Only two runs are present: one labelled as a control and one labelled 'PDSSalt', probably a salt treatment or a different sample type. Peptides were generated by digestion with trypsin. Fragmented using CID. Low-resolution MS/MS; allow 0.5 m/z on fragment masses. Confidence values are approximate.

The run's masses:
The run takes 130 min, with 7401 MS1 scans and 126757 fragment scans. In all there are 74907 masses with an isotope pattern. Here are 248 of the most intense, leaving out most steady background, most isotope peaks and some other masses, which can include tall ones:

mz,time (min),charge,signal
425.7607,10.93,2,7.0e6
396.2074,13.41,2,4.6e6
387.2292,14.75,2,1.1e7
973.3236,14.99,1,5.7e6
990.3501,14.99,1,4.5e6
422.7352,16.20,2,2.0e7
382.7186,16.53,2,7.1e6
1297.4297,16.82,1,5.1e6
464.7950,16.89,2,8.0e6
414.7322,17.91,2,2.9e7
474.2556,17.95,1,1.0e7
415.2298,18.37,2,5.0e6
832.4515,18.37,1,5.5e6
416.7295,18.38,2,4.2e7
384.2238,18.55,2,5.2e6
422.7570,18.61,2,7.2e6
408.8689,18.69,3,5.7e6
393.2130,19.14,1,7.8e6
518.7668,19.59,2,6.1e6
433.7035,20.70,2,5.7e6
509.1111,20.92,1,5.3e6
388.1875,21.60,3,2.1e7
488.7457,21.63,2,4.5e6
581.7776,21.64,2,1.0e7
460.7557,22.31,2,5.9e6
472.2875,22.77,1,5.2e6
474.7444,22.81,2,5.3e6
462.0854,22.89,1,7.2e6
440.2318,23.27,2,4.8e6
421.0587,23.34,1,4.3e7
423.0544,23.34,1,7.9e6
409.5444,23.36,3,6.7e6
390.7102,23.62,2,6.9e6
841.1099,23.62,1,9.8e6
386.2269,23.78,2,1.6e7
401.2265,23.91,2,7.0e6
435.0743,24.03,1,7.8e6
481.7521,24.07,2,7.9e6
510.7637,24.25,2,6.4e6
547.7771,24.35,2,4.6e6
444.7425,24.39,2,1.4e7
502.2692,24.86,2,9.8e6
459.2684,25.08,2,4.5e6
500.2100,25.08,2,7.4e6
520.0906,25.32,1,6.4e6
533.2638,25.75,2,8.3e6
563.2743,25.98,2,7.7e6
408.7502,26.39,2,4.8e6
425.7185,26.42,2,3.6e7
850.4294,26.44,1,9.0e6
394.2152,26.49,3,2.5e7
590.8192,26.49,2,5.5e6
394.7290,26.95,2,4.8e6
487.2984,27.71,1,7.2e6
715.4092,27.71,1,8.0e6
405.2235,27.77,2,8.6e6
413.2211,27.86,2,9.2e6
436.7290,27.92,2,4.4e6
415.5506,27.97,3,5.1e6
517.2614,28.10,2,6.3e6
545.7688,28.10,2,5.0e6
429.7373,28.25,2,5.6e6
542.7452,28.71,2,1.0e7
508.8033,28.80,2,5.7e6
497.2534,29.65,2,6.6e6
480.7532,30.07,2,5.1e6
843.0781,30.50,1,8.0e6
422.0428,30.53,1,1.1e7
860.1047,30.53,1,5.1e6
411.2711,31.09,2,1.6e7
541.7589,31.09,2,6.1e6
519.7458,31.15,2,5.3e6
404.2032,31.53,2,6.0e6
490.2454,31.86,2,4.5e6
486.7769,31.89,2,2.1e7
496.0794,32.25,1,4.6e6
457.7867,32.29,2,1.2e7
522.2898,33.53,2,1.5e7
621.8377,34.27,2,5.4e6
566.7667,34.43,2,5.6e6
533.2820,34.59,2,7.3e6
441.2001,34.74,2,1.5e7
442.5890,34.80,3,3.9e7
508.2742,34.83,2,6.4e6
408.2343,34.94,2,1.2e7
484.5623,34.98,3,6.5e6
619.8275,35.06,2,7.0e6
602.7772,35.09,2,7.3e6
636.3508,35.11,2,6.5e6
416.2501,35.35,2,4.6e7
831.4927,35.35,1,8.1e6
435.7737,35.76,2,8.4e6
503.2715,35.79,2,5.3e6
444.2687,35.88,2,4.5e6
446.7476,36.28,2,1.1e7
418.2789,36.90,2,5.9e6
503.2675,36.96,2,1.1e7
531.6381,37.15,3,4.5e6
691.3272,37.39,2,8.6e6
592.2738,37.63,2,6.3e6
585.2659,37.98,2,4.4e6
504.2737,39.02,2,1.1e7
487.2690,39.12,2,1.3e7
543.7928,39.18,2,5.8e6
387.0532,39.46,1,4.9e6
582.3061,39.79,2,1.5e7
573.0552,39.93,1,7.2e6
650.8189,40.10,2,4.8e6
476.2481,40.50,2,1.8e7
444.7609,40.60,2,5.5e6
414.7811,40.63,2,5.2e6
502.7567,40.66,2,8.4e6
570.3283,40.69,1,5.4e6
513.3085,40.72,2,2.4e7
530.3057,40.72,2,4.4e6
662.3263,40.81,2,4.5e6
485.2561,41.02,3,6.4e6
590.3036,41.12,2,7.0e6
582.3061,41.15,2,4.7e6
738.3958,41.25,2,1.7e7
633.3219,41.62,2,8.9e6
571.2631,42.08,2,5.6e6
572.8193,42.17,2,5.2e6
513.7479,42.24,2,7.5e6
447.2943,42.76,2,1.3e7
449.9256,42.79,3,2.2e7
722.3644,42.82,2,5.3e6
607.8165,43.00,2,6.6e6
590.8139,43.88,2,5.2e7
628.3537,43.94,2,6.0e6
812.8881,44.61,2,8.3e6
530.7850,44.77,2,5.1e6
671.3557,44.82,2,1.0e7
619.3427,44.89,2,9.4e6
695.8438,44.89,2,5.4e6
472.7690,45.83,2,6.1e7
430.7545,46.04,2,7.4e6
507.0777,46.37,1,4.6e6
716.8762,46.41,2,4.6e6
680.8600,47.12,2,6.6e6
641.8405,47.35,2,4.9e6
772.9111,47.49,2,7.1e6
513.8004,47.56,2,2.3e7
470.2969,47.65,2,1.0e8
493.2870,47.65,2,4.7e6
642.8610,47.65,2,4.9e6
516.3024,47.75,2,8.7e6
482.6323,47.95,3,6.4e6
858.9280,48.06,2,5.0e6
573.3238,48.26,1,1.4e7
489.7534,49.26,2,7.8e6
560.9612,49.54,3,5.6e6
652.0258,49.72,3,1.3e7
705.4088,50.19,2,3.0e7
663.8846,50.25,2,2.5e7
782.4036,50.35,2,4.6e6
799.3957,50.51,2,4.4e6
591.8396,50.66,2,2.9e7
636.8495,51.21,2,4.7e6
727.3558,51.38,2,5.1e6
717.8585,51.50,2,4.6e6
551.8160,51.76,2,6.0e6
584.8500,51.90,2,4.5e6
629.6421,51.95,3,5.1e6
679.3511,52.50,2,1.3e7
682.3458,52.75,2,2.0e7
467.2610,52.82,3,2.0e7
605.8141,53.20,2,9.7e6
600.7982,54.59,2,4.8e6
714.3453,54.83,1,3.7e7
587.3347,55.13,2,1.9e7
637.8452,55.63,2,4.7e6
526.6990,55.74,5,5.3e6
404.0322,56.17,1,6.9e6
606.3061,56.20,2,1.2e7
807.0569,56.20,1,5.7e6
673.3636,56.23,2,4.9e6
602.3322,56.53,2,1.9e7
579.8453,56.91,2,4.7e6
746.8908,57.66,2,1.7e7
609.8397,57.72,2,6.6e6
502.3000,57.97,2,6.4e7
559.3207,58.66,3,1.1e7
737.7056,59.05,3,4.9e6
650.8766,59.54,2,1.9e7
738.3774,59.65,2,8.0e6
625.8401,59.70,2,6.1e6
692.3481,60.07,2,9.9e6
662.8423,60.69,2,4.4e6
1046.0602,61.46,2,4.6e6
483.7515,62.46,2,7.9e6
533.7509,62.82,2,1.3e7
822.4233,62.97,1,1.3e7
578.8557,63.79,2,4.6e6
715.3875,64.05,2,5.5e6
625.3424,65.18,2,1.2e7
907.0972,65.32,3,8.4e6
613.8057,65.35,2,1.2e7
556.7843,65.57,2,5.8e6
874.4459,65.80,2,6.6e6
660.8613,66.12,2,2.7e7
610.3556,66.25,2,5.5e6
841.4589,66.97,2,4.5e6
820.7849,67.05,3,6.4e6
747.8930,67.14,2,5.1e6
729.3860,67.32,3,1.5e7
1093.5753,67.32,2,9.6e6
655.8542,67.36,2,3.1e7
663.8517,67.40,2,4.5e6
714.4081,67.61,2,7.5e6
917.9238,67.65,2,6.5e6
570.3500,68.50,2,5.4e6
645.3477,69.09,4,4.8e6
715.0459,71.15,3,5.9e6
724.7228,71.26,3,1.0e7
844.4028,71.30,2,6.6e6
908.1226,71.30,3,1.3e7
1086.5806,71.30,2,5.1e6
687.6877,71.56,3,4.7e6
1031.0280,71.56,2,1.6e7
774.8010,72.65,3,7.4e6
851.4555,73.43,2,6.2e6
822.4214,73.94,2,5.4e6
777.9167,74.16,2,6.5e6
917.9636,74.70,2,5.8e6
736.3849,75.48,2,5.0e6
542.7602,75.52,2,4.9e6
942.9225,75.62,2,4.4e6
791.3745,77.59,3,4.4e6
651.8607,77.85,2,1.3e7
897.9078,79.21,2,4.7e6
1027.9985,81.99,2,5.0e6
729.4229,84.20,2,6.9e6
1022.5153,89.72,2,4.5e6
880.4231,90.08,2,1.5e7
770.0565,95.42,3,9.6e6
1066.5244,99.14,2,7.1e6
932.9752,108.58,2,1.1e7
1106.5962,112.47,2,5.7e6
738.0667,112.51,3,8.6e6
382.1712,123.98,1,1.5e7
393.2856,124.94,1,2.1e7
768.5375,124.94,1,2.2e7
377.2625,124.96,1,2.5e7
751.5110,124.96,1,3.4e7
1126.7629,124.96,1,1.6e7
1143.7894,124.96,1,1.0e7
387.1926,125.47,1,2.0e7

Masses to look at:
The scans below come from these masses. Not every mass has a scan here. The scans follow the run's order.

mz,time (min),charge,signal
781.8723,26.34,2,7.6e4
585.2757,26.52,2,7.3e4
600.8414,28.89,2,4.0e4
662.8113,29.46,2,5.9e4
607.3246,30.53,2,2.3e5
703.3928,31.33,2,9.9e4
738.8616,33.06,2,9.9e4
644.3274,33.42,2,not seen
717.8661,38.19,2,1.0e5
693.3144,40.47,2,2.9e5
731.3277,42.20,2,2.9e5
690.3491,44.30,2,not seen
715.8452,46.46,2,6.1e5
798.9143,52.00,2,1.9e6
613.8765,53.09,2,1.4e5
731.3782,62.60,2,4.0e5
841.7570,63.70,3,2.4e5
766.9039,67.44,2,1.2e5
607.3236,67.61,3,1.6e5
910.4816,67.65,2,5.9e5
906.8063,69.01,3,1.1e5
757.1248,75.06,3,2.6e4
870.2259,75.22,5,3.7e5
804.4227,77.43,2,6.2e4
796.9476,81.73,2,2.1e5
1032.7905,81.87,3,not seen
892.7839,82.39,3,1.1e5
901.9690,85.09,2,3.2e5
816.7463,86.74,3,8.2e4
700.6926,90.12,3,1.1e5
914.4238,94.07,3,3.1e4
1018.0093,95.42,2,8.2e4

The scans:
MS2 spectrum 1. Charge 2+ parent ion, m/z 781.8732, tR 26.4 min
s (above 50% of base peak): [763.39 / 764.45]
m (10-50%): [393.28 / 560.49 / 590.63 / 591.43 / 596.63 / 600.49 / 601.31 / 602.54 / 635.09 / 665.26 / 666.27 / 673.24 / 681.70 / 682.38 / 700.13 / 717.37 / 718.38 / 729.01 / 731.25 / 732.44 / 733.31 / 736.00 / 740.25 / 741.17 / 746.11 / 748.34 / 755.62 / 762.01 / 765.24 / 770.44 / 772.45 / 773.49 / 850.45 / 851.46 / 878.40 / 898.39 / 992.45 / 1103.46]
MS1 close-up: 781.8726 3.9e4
Likeliest peptide: TVLEQNNVDSSSNR, 0.99
Peak labels: y6 at 665.26, y6 isotope at 666.27, y12^2+ at 681.70, y7 at 764.45, y8 at 878.40, b8 at 898.39, y9 at 992.45, y10-17 at 1103.46

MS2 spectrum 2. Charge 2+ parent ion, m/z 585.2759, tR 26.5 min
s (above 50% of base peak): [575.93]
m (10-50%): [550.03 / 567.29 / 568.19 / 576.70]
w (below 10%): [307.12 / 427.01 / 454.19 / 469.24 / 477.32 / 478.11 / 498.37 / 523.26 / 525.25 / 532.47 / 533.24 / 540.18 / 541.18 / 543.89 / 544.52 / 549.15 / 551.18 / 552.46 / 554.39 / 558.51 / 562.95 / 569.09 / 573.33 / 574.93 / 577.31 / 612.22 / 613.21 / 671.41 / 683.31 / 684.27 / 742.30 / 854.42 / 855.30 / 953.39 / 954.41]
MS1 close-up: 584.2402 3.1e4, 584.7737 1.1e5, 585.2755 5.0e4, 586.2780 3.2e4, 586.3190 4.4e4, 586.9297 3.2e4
Likeliest peptide: QSVGNASAFC[Carbamidomethyl]K picked at isotope +1, 0.99
Peak labels: y2 at 307.12, y3 at 454.19, b5-17 at 469.24, y9^2+ at 477.32, y4 at 525.25, b6-17 at 540.18, prec-18^2+ at 575.93, y5 at 612.22, y5 isotope at 613.21, y6 at 683.31, y6 isotope at 684.27, y8 at 854.42, y8 isotope at 855.30, y9 at 953.39

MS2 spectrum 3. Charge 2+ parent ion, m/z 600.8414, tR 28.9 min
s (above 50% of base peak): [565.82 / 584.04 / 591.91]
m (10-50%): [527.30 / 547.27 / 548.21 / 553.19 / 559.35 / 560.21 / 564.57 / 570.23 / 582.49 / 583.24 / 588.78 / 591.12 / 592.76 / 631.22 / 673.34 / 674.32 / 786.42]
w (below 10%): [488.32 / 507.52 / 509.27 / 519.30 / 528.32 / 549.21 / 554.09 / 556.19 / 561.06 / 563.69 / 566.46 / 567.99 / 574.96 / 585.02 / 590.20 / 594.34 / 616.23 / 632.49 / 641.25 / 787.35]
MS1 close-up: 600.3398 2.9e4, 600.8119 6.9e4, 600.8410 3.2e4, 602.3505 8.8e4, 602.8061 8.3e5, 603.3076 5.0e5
Likeliest peptide: VSQVLGGGGAGAVK picked at isotope +1, 0.55
Peak labels: b5-18 at 509.27, b5 at 527.30, y7 at 559.35, b6-18 at 566.46, y8 at 616.23, b7 at 641.25, y9 at 673.34, y9 isotope at 674.32, y10 at 786.42

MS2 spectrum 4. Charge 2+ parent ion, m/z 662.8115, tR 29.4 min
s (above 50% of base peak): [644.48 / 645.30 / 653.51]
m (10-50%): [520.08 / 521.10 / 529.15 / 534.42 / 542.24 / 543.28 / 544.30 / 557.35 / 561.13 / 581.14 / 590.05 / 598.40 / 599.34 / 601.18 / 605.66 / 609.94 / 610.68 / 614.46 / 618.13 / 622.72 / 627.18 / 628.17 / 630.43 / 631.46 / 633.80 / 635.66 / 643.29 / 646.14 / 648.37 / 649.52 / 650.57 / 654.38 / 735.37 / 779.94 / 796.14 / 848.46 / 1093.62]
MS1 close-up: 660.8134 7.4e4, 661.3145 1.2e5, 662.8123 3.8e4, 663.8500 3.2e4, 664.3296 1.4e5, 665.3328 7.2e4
Likeliest peptide: AC[Carbamidomethyl]SSAISSSAIDR, 0.99
Peak labels: y5-18 at 543.28, y5 at 561.13, y6 at 648.37, prec-18^2+ at 653.51, y7 at 735.37, y8 at 848.46, y11 at 1093.62

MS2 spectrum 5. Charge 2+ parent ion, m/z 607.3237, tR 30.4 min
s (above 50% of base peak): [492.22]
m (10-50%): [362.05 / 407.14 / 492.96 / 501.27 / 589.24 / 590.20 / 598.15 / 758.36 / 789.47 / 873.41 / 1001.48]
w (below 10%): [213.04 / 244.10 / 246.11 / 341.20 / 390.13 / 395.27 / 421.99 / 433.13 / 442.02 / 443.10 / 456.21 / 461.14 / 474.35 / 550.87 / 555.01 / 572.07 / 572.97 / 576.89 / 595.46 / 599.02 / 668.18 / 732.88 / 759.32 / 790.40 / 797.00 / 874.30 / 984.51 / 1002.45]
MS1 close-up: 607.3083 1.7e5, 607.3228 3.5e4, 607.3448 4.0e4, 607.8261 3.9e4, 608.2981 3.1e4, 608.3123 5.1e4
Likeliest peptide: IVQDPSALQDK, 0.90
Peak labels: b2 at 213.04, y2-18 at 244.10, b3 at 341.20, y3 at 390.13, b4 at 456.21, y9-18^2+ at 492.22, y9^2+ at 501.27, y10^2+ at 550.87, prec-18^2+ at 598.15, y7 at 758.36, y7 isotope at 759.32, y8 at 873.41, y8 isotope at 874.30, y9-17 at 984.51, y9 at 1001.48, y9 isotope at 1002.45

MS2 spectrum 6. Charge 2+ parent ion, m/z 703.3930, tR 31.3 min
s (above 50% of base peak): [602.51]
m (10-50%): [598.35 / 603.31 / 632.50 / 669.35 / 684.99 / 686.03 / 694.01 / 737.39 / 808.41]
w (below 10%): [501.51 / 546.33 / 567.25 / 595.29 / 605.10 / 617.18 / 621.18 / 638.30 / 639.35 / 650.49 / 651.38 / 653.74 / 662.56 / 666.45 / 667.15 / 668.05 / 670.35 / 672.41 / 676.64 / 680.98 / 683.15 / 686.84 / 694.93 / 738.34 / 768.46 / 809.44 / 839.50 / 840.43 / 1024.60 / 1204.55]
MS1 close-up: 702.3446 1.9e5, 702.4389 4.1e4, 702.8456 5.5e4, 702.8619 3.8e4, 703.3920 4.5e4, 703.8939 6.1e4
Likeliest peptide: AAPAAGGAAVAPAPSVK, 0.99
Peak labels: b8 at 567.25, y6 at 598.35, y15^2+ at 632.50, b9 at 638.30, b9 isotope at 639.35, y7-18 at 651.38, y7 at 669.35, y7 isotope at 670.35, b10 at 737.39, b10 isotope at 738.34, y8 at 768.46, b11 at 808.41, b11 isotope at 809.44, y9 at 839.50, y9 isotope at 840.43, y12 at 1024.60

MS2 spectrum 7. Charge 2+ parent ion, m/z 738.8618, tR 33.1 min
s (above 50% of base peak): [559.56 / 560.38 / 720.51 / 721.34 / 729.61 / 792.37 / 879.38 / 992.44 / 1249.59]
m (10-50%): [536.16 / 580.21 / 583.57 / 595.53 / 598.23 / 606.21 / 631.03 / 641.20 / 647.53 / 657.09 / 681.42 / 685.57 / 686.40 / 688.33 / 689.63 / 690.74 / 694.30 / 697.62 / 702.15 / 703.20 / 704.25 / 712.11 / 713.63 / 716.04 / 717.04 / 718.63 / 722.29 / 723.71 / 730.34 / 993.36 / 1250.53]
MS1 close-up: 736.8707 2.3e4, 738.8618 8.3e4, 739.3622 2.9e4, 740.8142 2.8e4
Likeliest peptide: VQGSILSGEGGDETK, 0.90
Peak labels: b6 at 598.23, y6 at 606.21, y14^2+ at 689.63, prec-18^2+ at 729.61, y8 at 792.37, y9 at 879.38, y10 at 992.44, y10 isotope at 993.36, y13 at 1249.59, y13 isotope at 1250.53

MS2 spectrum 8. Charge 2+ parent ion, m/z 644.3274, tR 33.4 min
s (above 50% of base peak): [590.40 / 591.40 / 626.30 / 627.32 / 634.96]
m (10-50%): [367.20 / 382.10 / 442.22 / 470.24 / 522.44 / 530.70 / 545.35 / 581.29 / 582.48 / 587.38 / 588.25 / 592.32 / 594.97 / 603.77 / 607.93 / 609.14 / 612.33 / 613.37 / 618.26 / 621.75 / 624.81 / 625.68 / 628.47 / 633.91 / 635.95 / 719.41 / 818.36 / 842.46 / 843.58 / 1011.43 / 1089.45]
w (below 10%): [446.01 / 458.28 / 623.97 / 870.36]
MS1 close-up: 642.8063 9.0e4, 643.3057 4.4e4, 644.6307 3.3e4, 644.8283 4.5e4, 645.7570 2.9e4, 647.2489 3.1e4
Likeliest peptide: VVN[Deamidated]GVVMNAGGGGR, 0.50
Peak labels: a5 at 442.22, b5 at 470.24, y12^2+ at 545.35, y7 at 588.25, y13^2+ at 594.97, prec-18^2+ at 634.96, y8 at 719.41, y9 at 818.36, y12 at 1089.45

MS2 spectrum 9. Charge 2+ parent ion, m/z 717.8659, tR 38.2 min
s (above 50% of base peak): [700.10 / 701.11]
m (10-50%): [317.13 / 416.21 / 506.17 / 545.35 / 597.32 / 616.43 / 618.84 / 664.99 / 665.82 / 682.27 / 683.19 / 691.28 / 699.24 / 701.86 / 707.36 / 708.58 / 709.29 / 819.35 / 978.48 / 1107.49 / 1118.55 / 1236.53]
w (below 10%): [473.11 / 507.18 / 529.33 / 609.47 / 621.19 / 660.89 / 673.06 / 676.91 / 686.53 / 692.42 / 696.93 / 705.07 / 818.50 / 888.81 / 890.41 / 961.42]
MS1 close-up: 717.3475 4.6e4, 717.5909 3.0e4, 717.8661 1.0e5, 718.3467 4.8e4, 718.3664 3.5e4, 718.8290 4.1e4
Likeliest peptide: VVEEC[Carbamidomethyl]TTSLVAAR, 0.99
Peak labels: y3 at 317.13, y4 at 416.21, y5 at 529.33, y10-18^2+ at 545.35, y6 at 616.43, y11^2+ at 618.84, prec-18^2+ at 708.58, y8 at 818.50, b7 at 819.35, y9-17 at 961.42, y9 at 978.48, y10 at 1107.49, b10 at 1118.55, y11 at 1236.53

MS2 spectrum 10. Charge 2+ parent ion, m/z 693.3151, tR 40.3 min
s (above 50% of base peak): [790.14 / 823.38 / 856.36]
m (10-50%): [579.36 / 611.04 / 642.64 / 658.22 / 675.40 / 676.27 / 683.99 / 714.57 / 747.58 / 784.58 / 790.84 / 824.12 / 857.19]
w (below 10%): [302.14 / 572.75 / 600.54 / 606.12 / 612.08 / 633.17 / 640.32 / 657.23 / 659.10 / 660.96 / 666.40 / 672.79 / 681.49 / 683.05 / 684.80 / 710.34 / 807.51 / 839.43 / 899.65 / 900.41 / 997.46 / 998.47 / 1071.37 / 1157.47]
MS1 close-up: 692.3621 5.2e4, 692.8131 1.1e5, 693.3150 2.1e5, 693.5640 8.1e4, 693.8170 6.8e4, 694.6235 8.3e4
Likeliest peptide: EVC[Carbamidomethyl]GTEYLTGEK, 0.90
Peak labels: y10^2+ at 579.36, b6-18 at 658.22, b6-18 isotope at 659.10, prec-18^2+ at 683.99, y6 at 710.34, y9 at 997.46, y9 isotope at 998.47, y10 at 1157.47

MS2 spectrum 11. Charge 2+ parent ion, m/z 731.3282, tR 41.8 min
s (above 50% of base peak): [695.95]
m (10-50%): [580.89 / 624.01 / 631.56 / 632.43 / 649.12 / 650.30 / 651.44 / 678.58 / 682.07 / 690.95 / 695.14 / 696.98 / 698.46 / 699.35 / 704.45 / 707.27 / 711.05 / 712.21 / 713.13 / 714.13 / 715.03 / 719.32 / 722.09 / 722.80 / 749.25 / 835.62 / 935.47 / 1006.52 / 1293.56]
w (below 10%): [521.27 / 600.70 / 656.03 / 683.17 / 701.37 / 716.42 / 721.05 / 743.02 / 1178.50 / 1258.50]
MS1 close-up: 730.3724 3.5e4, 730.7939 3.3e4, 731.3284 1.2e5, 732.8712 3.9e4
Likeliest peptide: APN[Deamidated]GDAWVETTDGK, 0.98
Peak labels: y5 at 521.27, y6 at 650.30, y13^2+ at 695.95, b7 at 713.13, prec-18^2+ at 722.09, y7 at 749.25, y8 at 935.47, y9 at 1006.52, y11 at 1178.50, b12 at 1258.50, y12 at 1293.56

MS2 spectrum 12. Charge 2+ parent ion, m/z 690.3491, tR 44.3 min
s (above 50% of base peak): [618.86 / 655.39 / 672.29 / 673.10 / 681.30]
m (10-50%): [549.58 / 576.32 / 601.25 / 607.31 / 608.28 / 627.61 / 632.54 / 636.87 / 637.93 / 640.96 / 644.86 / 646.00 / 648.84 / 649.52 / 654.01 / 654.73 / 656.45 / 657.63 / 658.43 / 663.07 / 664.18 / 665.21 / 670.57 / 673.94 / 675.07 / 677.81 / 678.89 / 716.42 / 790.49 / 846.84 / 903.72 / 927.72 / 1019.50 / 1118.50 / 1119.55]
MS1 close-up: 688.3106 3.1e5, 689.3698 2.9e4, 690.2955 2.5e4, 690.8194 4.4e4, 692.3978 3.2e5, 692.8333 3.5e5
Likeliest peptide: LM[Oxidation]VNDTIDTVNK picked at isotope +1, 0.45; or LM[Oxidation]VNDTINTVDK picked at isotope +1, 0.05
Different peptides fit this precursor.
Peak labels under the best match: y5 at 576.32, b6-18 or y6-17 at 672.29, prec-18^2+ at 681.30, y7 at 790.49, y9 or b9 at 1019.50, y10 or b10 at 1118.50

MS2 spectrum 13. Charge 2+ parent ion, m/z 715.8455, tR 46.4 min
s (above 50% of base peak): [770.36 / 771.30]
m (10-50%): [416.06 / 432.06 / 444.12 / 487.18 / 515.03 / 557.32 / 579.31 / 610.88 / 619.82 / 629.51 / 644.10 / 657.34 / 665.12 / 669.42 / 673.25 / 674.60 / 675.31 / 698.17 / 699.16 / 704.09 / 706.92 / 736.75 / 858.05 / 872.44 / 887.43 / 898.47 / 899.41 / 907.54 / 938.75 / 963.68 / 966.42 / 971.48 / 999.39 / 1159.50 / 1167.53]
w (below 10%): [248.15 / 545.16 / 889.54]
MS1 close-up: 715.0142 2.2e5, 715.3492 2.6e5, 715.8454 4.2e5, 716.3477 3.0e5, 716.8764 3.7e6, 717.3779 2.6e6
Likeliest peptide: EC[Carbamidomethyl]SGVQPQLWAR, 0.90
Peak labels: b4-18 at 416.06, y3 at 432.06, b5-18 at 515.03, y4 at 545.16, b6-17 at 644.10, y5 at 673.25, prec-18^2+ at 706.92, y6 at 770.36, y6 isotope at 771.30, y7 at 898.47, y7 isotope at 899.41, b9 at 999.39, b10-18 at 1167.53

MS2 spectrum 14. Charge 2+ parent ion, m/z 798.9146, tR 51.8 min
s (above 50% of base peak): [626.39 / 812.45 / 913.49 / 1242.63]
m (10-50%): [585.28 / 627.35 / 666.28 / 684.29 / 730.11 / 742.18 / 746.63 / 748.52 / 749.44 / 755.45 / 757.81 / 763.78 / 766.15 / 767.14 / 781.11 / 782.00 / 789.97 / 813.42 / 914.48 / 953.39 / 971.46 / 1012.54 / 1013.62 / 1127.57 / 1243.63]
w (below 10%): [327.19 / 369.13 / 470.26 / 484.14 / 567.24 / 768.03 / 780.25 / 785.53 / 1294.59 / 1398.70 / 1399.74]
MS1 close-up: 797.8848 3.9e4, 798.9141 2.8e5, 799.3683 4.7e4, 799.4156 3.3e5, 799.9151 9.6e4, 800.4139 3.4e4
Likeliest peptide: TPGVDDVTGEPLIQR, 0.99
Peak labels: a4 at 327.19, b5 at 470.26, b6-18 at 567.24, b6 at 585.28, y5 at 626.39, y5 isotope at 627.35, b7-18 at 666.28, b7 at 684.29, y14^2+ at 748.52, y6 at 755.45, prec-18^2+ at 789.97, y7 at 812.45, y7 isotope at 813.42, y8 at 913.49, y8 isotope at 914.48, b10-18 at 953.39, b10 at 971.46, y9 at 1012.54, y9 isotope at 1013.62, y10 at 1127.57, y11 at 1242.63, y11 isotope at 1243.63, b13 at 1294.59, y13 at 1398.70, y13 isotope at 1399.74

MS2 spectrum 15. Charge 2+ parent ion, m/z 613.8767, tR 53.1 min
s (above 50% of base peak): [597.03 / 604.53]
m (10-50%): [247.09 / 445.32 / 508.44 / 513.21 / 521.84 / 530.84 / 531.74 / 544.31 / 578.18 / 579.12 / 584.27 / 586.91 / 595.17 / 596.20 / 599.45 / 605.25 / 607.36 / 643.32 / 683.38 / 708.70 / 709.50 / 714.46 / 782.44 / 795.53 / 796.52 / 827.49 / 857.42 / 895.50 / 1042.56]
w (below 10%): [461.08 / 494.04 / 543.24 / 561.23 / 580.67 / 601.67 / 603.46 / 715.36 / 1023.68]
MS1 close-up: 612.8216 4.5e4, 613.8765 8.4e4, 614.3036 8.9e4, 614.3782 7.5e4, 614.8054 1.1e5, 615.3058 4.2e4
Likeliest peptide: LASQIAVVLQGK, 0.99
Peak labels: y4 at 445.32, b5 at 513.21, y10^2+ at 521.84, y5 at 544.31, b6 at 584.27, prec-18^2+ at 604.53, y6 at 643.32, b7 at 683.38, y7 at 714.46, y7 isotope at 715.36, b8 at 782.44, y8 at 827.49, b9 at 895.50, b10 at 1023.68, y10 at 1042.56

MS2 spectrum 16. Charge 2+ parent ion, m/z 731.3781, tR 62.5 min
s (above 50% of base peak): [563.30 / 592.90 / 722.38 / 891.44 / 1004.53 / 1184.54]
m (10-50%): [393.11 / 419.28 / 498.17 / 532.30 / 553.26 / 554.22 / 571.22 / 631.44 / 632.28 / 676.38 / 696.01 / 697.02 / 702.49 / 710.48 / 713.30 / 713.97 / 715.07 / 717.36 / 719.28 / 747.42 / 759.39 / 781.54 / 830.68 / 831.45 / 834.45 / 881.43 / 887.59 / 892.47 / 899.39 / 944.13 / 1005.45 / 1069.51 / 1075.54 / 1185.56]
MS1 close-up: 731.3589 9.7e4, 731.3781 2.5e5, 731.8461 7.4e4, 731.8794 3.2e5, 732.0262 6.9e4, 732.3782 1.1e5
Likeliest peptide: GGGQSALGSALGLMSR, 0.99
Peak labels: y3 at 393.11, b7-18 at 553.26, y5 at 563.30, b7 at 571.22, y6 at 676.38, prec-18^2+ at 722.38, y7 at 747.42, y8 at 834.45, b11-18 at 881.43, y9 at 891.44, y9 isotope at 892.47, b11 at 899.39, y10 at 1004.53, y10 isotope at 1005.45, b13 at 1069.51, y11 at 1075.54

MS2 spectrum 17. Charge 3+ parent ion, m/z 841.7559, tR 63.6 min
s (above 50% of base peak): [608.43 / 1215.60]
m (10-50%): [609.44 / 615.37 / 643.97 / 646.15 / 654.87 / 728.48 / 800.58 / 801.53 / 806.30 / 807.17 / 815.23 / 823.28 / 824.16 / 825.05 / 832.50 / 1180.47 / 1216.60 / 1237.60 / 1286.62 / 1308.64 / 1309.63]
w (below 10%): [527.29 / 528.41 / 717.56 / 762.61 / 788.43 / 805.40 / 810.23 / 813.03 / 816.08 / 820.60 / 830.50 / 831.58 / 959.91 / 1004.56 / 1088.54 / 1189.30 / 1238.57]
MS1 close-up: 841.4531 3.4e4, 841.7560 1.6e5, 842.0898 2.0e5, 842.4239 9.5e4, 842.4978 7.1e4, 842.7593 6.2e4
Likeliest peptide: KPVDSSFIDTFAPNC[Carbamidomethyl]GVQAASLAK, 0.90
Peak labels: b5 at 527.29, y12^2+ at 608.43, y13^2+ at 643.97, b12^2+ at 654.87, y14^2+ at 717.56, y10 at 1004.56, b23^2+ or y23-18^2+ at 1189.30, y12 at 1215.60, y12 isotope at 1216.60, b11 at 1237.60, b11 isotope at 1238.57, y13 at 1286.62, b12 at 1308.64, b12 isotope at 1309.63

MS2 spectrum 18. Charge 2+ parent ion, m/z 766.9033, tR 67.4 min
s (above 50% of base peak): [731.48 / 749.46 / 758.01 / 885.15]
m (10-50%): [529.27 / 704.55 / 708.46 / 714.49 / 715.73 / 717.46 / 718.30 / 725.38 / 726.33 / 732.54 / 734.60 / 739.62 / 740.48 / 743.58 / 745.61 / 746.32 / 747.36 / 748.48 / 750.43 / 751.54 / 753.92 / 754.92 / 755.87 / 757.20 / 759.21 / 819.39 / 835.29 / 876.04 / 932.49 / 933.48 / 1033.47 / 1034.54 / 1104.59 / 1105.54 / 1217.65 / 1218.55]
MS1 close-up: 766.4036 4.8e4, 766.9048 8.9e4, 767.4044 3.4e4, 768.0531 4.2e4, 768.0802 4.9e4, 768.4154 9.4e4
Likeliest peptide: WQLATLTDVEEVK picked at isotope +1, 0.98
Peak labels: y6 at 718.30, prec-18^2+ at 757.20, y7 at 819.39, y8 at 932.49, y9 at 1033.47, y9 isotope at 1034.54, y10 at 1104.59, y10 isotope at 1105.54, y11 at 1217.65, y11 isotope at 1218.55

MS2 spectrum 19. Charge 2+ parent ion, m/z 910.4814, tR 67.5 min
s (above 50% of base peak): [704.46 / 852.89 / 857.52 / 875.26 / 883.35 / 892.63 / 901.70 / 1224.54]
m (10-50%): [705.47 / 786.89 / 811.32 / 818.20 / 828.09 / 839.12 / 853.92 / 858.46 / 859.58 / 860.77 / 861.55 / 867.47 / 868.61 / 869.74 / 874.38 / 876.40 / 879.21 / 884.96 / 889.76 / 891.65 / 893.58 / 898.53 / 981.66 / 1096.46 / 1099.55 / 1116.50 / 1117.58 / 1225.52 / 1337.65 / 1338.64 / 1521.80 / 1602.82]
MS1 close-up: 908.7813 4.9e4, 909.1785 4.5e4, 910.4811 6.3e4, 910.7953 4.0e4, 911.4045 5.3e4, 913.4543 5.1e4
Likeliest peptide: QAVALLQDNYPEFIAK, 0.99
Peak labels: y6 at 704.46, y6 isotope at 705.47, y7 at 867.47, prec-18^2+ at 901.70, y8 at 981.66, y9 at 1096.46, b10-17 at 1099.55, b10 at 1116.50, b10 isotope at 1117.58, y10 at 1224.54, y10 isotope at 1225.52, y11 at 1337.65, y11 isotope at 1338.64, y13 at 1521.80, b14 at 1602.82

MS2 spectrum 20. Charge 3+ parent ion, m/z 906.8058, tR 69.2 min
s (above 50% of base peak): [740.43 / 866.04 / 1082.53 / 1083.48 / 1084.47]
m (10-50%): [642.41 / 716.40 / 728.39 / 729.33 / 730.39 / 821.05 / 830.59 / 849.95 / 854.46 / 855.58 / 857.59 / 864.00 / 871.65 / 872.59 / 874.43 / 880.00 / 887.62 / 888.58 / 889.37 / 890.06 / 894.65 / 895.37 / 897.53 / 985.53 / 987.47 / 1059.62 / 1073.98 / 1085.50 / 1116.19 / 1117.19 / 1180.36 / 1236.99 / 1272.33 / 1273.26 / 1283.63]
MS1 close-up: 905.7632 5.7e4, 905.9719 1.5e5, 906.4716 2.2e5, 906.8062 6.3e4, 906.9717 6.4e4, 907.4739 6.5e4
Likeliest peptide: HPSC[Carbamidomethyl]IILAVSPANADLANSDALQLAR picked at isotope +1, 0.80
Peak labels: b14^2+ at 716.40, b16^2+ at 830.59, y17^2+ at 864.00, b17^2+ at 866.04, b8-18 at 874.43, y9 at 987.47, b21^2+ at 1059.62, b22^2+ at 1116.19, b23^2+ at 1180.36, b24^2+ at 1236.99, b25^2+ at 1272.33

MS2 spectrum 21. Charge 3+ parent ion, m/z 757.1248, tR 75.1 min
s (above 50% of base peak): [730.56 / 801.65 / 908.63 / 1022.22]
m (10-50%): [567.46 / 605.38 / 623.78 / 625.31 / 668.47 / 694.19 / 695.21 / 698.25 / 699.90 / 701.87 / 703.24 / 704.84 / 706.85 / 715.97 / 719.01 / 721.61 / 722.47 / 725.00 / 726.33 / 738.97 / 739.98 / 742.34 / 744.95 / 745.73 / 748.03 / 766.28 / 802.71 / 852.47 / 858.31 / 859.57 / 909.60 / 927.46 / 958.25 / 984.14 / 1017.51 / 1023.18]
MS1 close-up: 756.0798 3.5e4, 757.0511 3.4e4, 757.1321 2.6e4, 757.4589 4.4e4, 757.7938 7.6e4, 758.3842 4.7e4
Likeliest peptide: LLGAVTIAAGGVLPNIHTTLLPK, 0.90
Peak labels: y11^2+ at 623.78, y13^2+ at 701.87, b16^2+ or y14^2+ at 730.56, b8 at 738.97, y16^2+ at 801.65, y18^2+ at 908.63, y19^2+ at 958.25, y21^2+ at 1022.22

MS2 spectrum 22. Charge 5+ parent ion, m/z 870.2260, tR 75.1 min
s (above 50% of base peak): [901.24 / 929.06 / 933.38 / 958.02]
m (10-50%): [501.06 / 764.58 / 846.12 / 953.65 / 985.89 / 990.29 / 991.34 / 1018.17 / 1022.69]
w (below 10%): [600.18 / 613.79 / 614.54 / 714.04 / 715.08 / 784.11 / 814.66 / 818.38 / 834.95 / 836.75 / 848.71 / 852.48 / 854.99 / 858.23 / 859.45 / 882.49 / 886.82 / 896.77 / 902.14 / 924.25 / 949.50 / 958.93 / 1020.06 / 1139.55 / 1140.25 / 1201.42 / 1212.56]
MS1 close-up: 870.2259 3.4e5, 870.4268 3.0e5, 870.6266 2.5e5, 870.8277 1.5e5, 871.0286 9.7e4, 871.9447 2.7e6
Likeliest peptide: EMEEVQGQSEEVIFDHLHATAFQYTSLGRPILGSADNVK picked at isotope +1, 0.60
Peak labels: b4-18 at 501.06, b5-18 at 600.18, y14^2+ at 714.04, y15^2+ at 764.58, b14^2+ at 818.38, y16^2+ at 846.12, y26^3+ at 953.65, b9 or y28-18^3+ at 1018.17

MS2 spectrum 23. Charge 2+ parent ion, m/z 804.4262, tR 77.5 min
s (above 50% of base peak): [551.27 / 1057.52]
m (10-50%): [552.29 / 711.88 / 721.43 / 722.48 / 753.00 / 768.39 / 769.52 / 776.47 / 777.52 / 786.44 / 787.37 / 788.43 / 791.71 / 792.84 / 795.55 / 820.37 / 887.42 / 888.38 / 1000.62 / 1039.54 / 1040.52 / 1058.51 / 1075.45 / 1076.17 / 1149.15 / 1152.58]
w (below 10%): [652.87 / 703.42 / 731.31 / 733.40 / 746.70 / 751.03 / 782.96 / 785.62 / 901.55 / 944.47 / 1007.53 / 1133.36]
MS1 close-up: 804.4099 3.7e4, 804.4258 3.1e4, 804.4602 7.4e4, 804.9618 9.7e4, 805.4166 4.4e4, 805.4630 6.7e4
Likeliest peptide: GIGEVLSMQFASLGAK, 0.90
Peak labels: b6-18 at 551.27, b6-18 isotope at 552.29, prec-18^2+ at 795.55, y10 at 1039.54, y10 isotope at 1040.52, b11 at 1133.36, y11 at 1152.58

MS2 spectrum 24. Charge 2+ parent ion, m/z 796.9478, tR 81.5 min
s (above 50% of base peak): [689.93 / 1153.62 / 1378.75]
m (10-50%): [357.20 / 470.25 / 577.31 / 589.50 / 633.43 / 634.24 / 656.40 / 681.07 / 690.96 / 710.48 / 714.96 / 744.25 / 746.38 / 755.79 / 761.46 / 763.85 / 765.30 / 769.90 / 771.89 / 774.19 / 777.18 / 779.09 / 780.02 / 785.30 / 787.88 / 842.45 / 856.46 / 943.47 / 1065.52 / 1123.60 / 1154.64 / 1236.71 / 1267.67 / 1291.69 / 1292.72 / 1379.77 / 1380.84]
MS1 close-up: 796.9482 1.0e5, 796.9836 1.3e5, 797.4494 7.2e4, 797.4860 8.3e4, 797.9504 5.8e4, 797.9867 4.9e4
Likeliest peptide: GDEPKPSLLQLLSPV, 0.98
Peak labels: y6 at 656.40, b13^2+ at 689.93, prec-18^2+ at 787.88, b10 at 1065.52, y12 or b12 at 1291.69, b13 at 1378.75, b13 isotope at 1379.77

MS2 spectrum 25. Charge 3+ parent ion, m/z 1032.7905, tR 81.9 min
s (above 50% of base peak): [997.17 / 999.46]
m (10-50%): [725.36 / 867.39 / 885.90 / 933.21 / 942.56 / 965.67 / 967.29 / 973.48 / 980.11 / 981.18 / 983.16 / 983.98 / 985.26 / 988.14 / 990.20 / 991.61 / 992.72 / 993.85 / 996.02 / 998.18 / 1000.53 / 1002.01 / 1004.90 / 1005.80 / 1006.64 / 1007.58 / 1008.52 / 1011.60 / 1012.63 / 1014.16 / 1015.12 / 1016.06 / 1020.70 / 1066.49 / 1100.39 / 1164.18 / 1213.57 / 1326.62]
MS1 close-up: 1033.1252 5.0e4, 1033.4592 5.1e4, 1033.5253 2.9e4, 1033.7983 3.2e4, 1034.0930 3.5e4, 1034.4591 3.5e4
Likeliest peptide: LFFHDC[Carbamidomethyl]FVN[Deamidated]GC[Carbamidomethyl]DGSILLDDTSTFTGEK, 0.75
Peak labels: b15^2+ at 885.90, b16^2+ at 942.56, b7 or y9-18 at 967.29, y9 at 985.26, b8 at 1066.49, y10 at 1100.39, y11 at 1213.57, y12 at 1326.62

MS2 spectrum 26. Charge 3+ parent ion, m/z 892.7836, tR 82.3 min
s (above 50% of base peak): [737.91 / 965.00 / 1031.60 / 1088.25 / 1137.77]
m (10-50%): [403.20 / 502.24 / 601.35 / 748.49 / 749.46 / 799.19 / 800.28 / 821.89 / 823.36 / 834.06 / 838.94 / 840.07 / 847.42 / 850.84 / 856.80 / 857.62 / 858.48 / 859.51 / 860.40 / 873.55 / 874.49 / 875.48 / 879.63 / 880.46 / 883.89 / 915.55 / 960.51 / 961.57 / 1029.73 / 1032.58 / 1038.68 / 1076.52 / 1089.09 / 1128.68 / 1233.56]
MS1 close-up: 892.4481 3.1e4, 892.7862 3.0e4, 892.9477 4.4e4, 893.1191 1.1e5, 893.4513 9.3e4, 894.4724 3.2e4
Likeliest peptide: ITFPGEADEAPDTVTGDIVFVVQQK, 0.90
Peak labels: y3 at 403.20, y4 at 502.24, y5 at 601.35, y6 at 748.49, y6 isotope at 749.46, y15^2+ at 823.36, y7 at 847.42, b18^2+ at 915.55, y8 or b9 at 960.51, b19^2+ at 965.00, b20-18^2+ at 1029.73, b10 at 1031.60, b10 isotope at 1032.58, b20^2+ at 1038.68, b21^2+ at 1088.25, b11 or b22-18^2+ at 1128.68, b22^2+ at 1137.77, y11 at 1233.56

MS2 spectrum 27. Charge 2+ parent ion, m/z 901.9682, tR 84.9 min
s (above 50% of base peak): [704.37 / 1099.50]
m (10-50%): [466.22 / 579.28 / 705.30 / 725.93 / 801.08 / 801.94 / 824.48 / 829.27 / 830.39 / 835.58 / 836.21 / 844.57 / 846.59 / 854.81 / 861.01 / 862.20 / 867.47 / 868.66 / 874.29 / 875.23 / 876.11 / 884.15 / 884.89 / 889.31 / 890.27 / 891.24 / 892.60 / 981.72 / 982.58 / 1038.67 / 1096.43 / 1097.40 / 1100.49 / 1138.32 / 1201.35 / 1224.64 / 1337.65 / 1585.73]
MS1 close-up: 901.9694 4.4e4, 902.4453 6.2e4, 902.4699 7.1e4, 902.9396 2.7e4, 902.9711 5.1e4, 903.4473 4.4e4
Compared with scan 19, this peptide measures about 17.03 Da lighter. Shared peaks include scan 19's y6, y7, y9, y10 and y11. Moved by the same mass: scan 19's b10 to 1099.50, b14 to 1585.73.
Likeliest peptide: [Gln->pyro-Glu]-QAVALLQDNYPEFIAK, 0.99
Peak labels: b5 at 466.22, b6 at 579.28, y6 at 704.37, y6 isotope at 705.30, y12^2+ at 725.93, y15^2+ at 846.59, y7 at 867.47, y9 at 1096.43, y9 isotope at 1097.40, b10 at 1099.50, b10 isotope at 1100.49, y10 at 1224.64, y11 at 1337.65, b14 at 1585.73

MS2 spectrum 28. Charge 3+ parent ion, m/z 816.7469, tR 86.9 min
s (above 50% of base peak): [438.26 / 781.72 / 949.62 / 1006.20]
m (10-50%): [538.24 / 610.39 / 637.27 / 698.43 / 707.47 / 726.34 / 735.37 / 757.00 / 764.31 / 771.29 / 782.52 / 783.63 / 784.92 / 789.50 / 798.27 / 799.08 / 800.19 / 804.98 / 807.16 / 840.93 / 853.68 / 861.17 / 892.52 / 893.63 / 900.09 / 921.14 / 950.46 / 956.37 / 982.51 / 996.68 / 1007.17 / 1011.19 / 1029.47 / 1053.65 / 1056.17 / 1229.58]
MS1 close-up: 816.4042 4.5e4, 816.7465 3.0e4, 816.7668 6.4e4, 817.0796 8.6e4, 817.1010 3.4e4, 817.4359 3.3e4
Likeliest peptide: VEDIAQEVAADQTVASALVEAYR, 0.60
Peak labels: y4 at 538.24, y5 at 637.27, b14-18^2+ at 726.34, b14^2+ at 735.37, b15^2+ at 771.29, b17-18^2+ at 840.93, b19^2+ at 956.37, y19^2+ at 996.68, b21^2+ at 1056.17

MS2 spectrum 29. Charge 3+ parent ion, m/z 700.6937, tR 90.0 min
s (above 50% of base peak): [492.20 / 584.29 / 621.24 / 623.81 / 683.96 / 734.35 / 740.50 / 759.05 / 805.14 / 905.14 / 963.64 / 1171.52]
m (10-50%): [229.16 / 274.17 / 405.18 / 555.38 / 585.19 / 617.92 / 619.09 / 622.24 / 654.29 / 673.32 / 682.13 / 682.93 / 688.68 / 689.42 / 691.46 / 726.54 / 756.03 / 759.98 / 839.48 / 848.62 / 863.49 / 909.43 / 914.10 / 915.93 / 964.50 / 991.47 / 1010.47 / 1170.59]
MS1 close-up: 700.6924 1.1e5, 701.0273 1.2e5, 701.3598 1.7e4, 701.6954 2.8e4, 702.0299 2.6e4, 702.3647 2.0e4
Likeliest peptide: FNDDKDKQSALDVHNIIK, 0.25; or ELIAHGIAADESEAALKSM[Oxidation]K, 0.05
Different peptides fit this precursor.
Peak labels under the best match: b4 at 492.20, y10^2+ at 555.38, b12^2+ at 689.42, y14^2+ at 805.14, b7 at 863.49, b8 at 991.47

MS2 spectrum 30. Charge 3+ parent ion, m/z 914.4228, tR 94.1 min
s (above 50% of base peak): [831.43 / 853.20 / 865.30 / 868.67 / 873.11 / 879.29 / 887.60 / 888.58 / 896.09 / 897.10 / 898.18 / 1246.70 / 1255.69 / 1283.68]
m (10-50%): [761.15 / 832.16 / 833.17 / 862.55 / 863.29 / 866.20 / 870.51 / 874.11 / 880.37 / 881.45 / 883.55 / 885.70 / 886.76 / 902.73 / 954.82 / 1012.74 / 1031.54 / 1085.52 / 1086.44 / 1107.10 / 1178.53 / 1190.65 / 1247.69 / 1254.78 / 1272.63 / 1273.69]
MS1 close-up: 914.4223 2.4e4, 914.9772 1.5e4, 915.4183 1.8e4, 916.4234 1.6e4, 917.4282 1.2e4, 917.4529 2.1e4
Likeliest peptide: AC[Carbamidomethyl]PIESLDYEIIENDLFDQNWR picked at isotope +1, 0.60
Peak labels: y6 at 865.30, y6 isotope at 866.20, b9-18 at 1031.54, y17^2+ at 1085.52, b10 at 1178.53, b20^2+ at 1190.65, b21^2+ at 1283.68

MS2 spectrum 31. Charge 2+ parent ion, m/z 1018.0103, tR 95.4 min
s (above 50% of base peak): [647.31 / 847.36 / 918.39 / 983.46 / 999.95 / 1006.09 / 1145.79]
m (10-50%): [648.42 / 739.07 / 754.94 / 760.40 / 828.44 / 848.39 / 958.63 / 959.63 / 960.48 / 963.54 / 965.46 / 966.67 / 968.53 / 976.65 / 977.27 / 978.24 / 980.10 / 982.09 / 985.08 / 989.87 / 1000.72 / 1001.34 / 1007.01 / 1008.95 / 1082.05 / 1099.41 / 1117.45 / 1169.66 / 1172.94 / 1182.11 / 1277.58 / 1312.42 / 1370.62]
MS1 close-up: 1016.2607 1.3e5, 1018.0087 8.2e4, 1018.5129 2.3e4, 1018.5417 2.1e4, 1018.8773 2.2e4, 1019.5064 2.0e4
Likeliest peptide: GNDLSTWETLASLPFLDR, 0.90
Peak labels: y5 at 647.31, y5 isotope at 648.42, y6 at 760.40, y7 at 847.36, y7 isotope at 848.39, y8 at 918.39, prec-18^2+ at 1008.95, b10-18 at 1099.41, b10 at 1117.45, b13-18 at 1370.62

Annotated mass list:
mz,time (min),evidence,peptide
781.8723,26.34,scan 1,TVLEQNNVDSSSNR
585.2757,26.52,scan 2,QSVGNASAFC[Carbamidomethyl]K picked at isotope +1
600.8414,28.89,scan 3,VSQVLGGGGAGAVK picked at isotope +1 (uncertain)
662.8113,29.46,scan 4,AC[Carbamidomethyl]SSAISSSAIDR
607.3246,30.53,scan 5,IVQDPSALQDK
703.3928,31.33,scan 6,AAPAAGGAAVAPAPSVK
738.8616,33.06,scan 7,VQGSILSGEGGDETK
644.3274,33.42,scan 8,VVN[Deamidated]GVVMNAGGGGR (uncertain)
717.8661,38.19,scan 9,VVEEC[Carbamidomethyl]TTSLVAAR
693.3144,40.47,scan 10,EVC[Carbamidomethyl]GTEYLTGEK
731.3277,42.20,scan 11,APN[Deamidated]GDAWVETTDGK
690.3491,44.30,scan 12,LM[Oxidation]VNDTIDTVNK picked at isotope +1 (only a guess)
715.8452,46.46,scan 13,EC[Carbamidomethyl]SGVQPQLWAR
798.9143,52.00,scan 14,TPGVDDVTGEPLIQR
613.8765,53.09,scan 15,LASQIAVVLQGK
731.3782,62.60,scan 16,GGGQSALGSALGLMSR
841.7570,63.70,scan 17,KPVDSSFIDTFAPNC[Carbamidomethyl]GVQAASLAK
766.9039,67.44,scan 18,WQLATLTDVEEVK picked at isotope +1
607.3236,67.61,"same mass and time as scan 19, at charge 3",QAVALLQDNYPEFIAK
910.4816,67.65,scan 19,QAVALLQDNYPEFIAK
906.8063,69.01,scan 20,HPSC[Carbamidomethyl]IILAVSPANADLANSDALQLAR picked at isotope +1 (uncertain)
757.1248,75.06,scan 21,LLGAVTIAAGGVLPNIHTTLLPK
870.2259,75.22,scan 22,EMEEVQGQSEEVIFDHLHATAFQYTSLGRPILGSADNVK picked at isotope +1 (uncertain)
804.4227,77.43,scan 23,GIGEVLSMQFASLGAK
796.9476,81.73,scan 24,GDEPKPSLLQLLSPV
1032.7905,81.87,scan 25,LFFHDC[Carbamidomethyl]FVN[Deamidated]GC[Carbamidomethyl]DGSILLDDTSTFTGEK (uncertain)
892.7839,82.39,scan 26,ITFPGEADEAPDTVTGDIVFVVQQK
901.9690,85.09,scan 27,[Gln->pyro-Glu]-QAVALLQDNYPEFIAK
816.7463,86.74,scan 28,VEDIAQEVAADQTVASALVEAYR (uncertain)
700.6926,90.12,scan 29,FNDDKDKQSALDVHNIIK (only a guess)
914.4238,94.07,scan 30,AC[Carbamidomethyl]PIESLDYEIIENDLFDQNWR picked at isotope +1 (uncertain)
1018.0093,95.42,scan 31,GNDLSTWETLASLPFLDR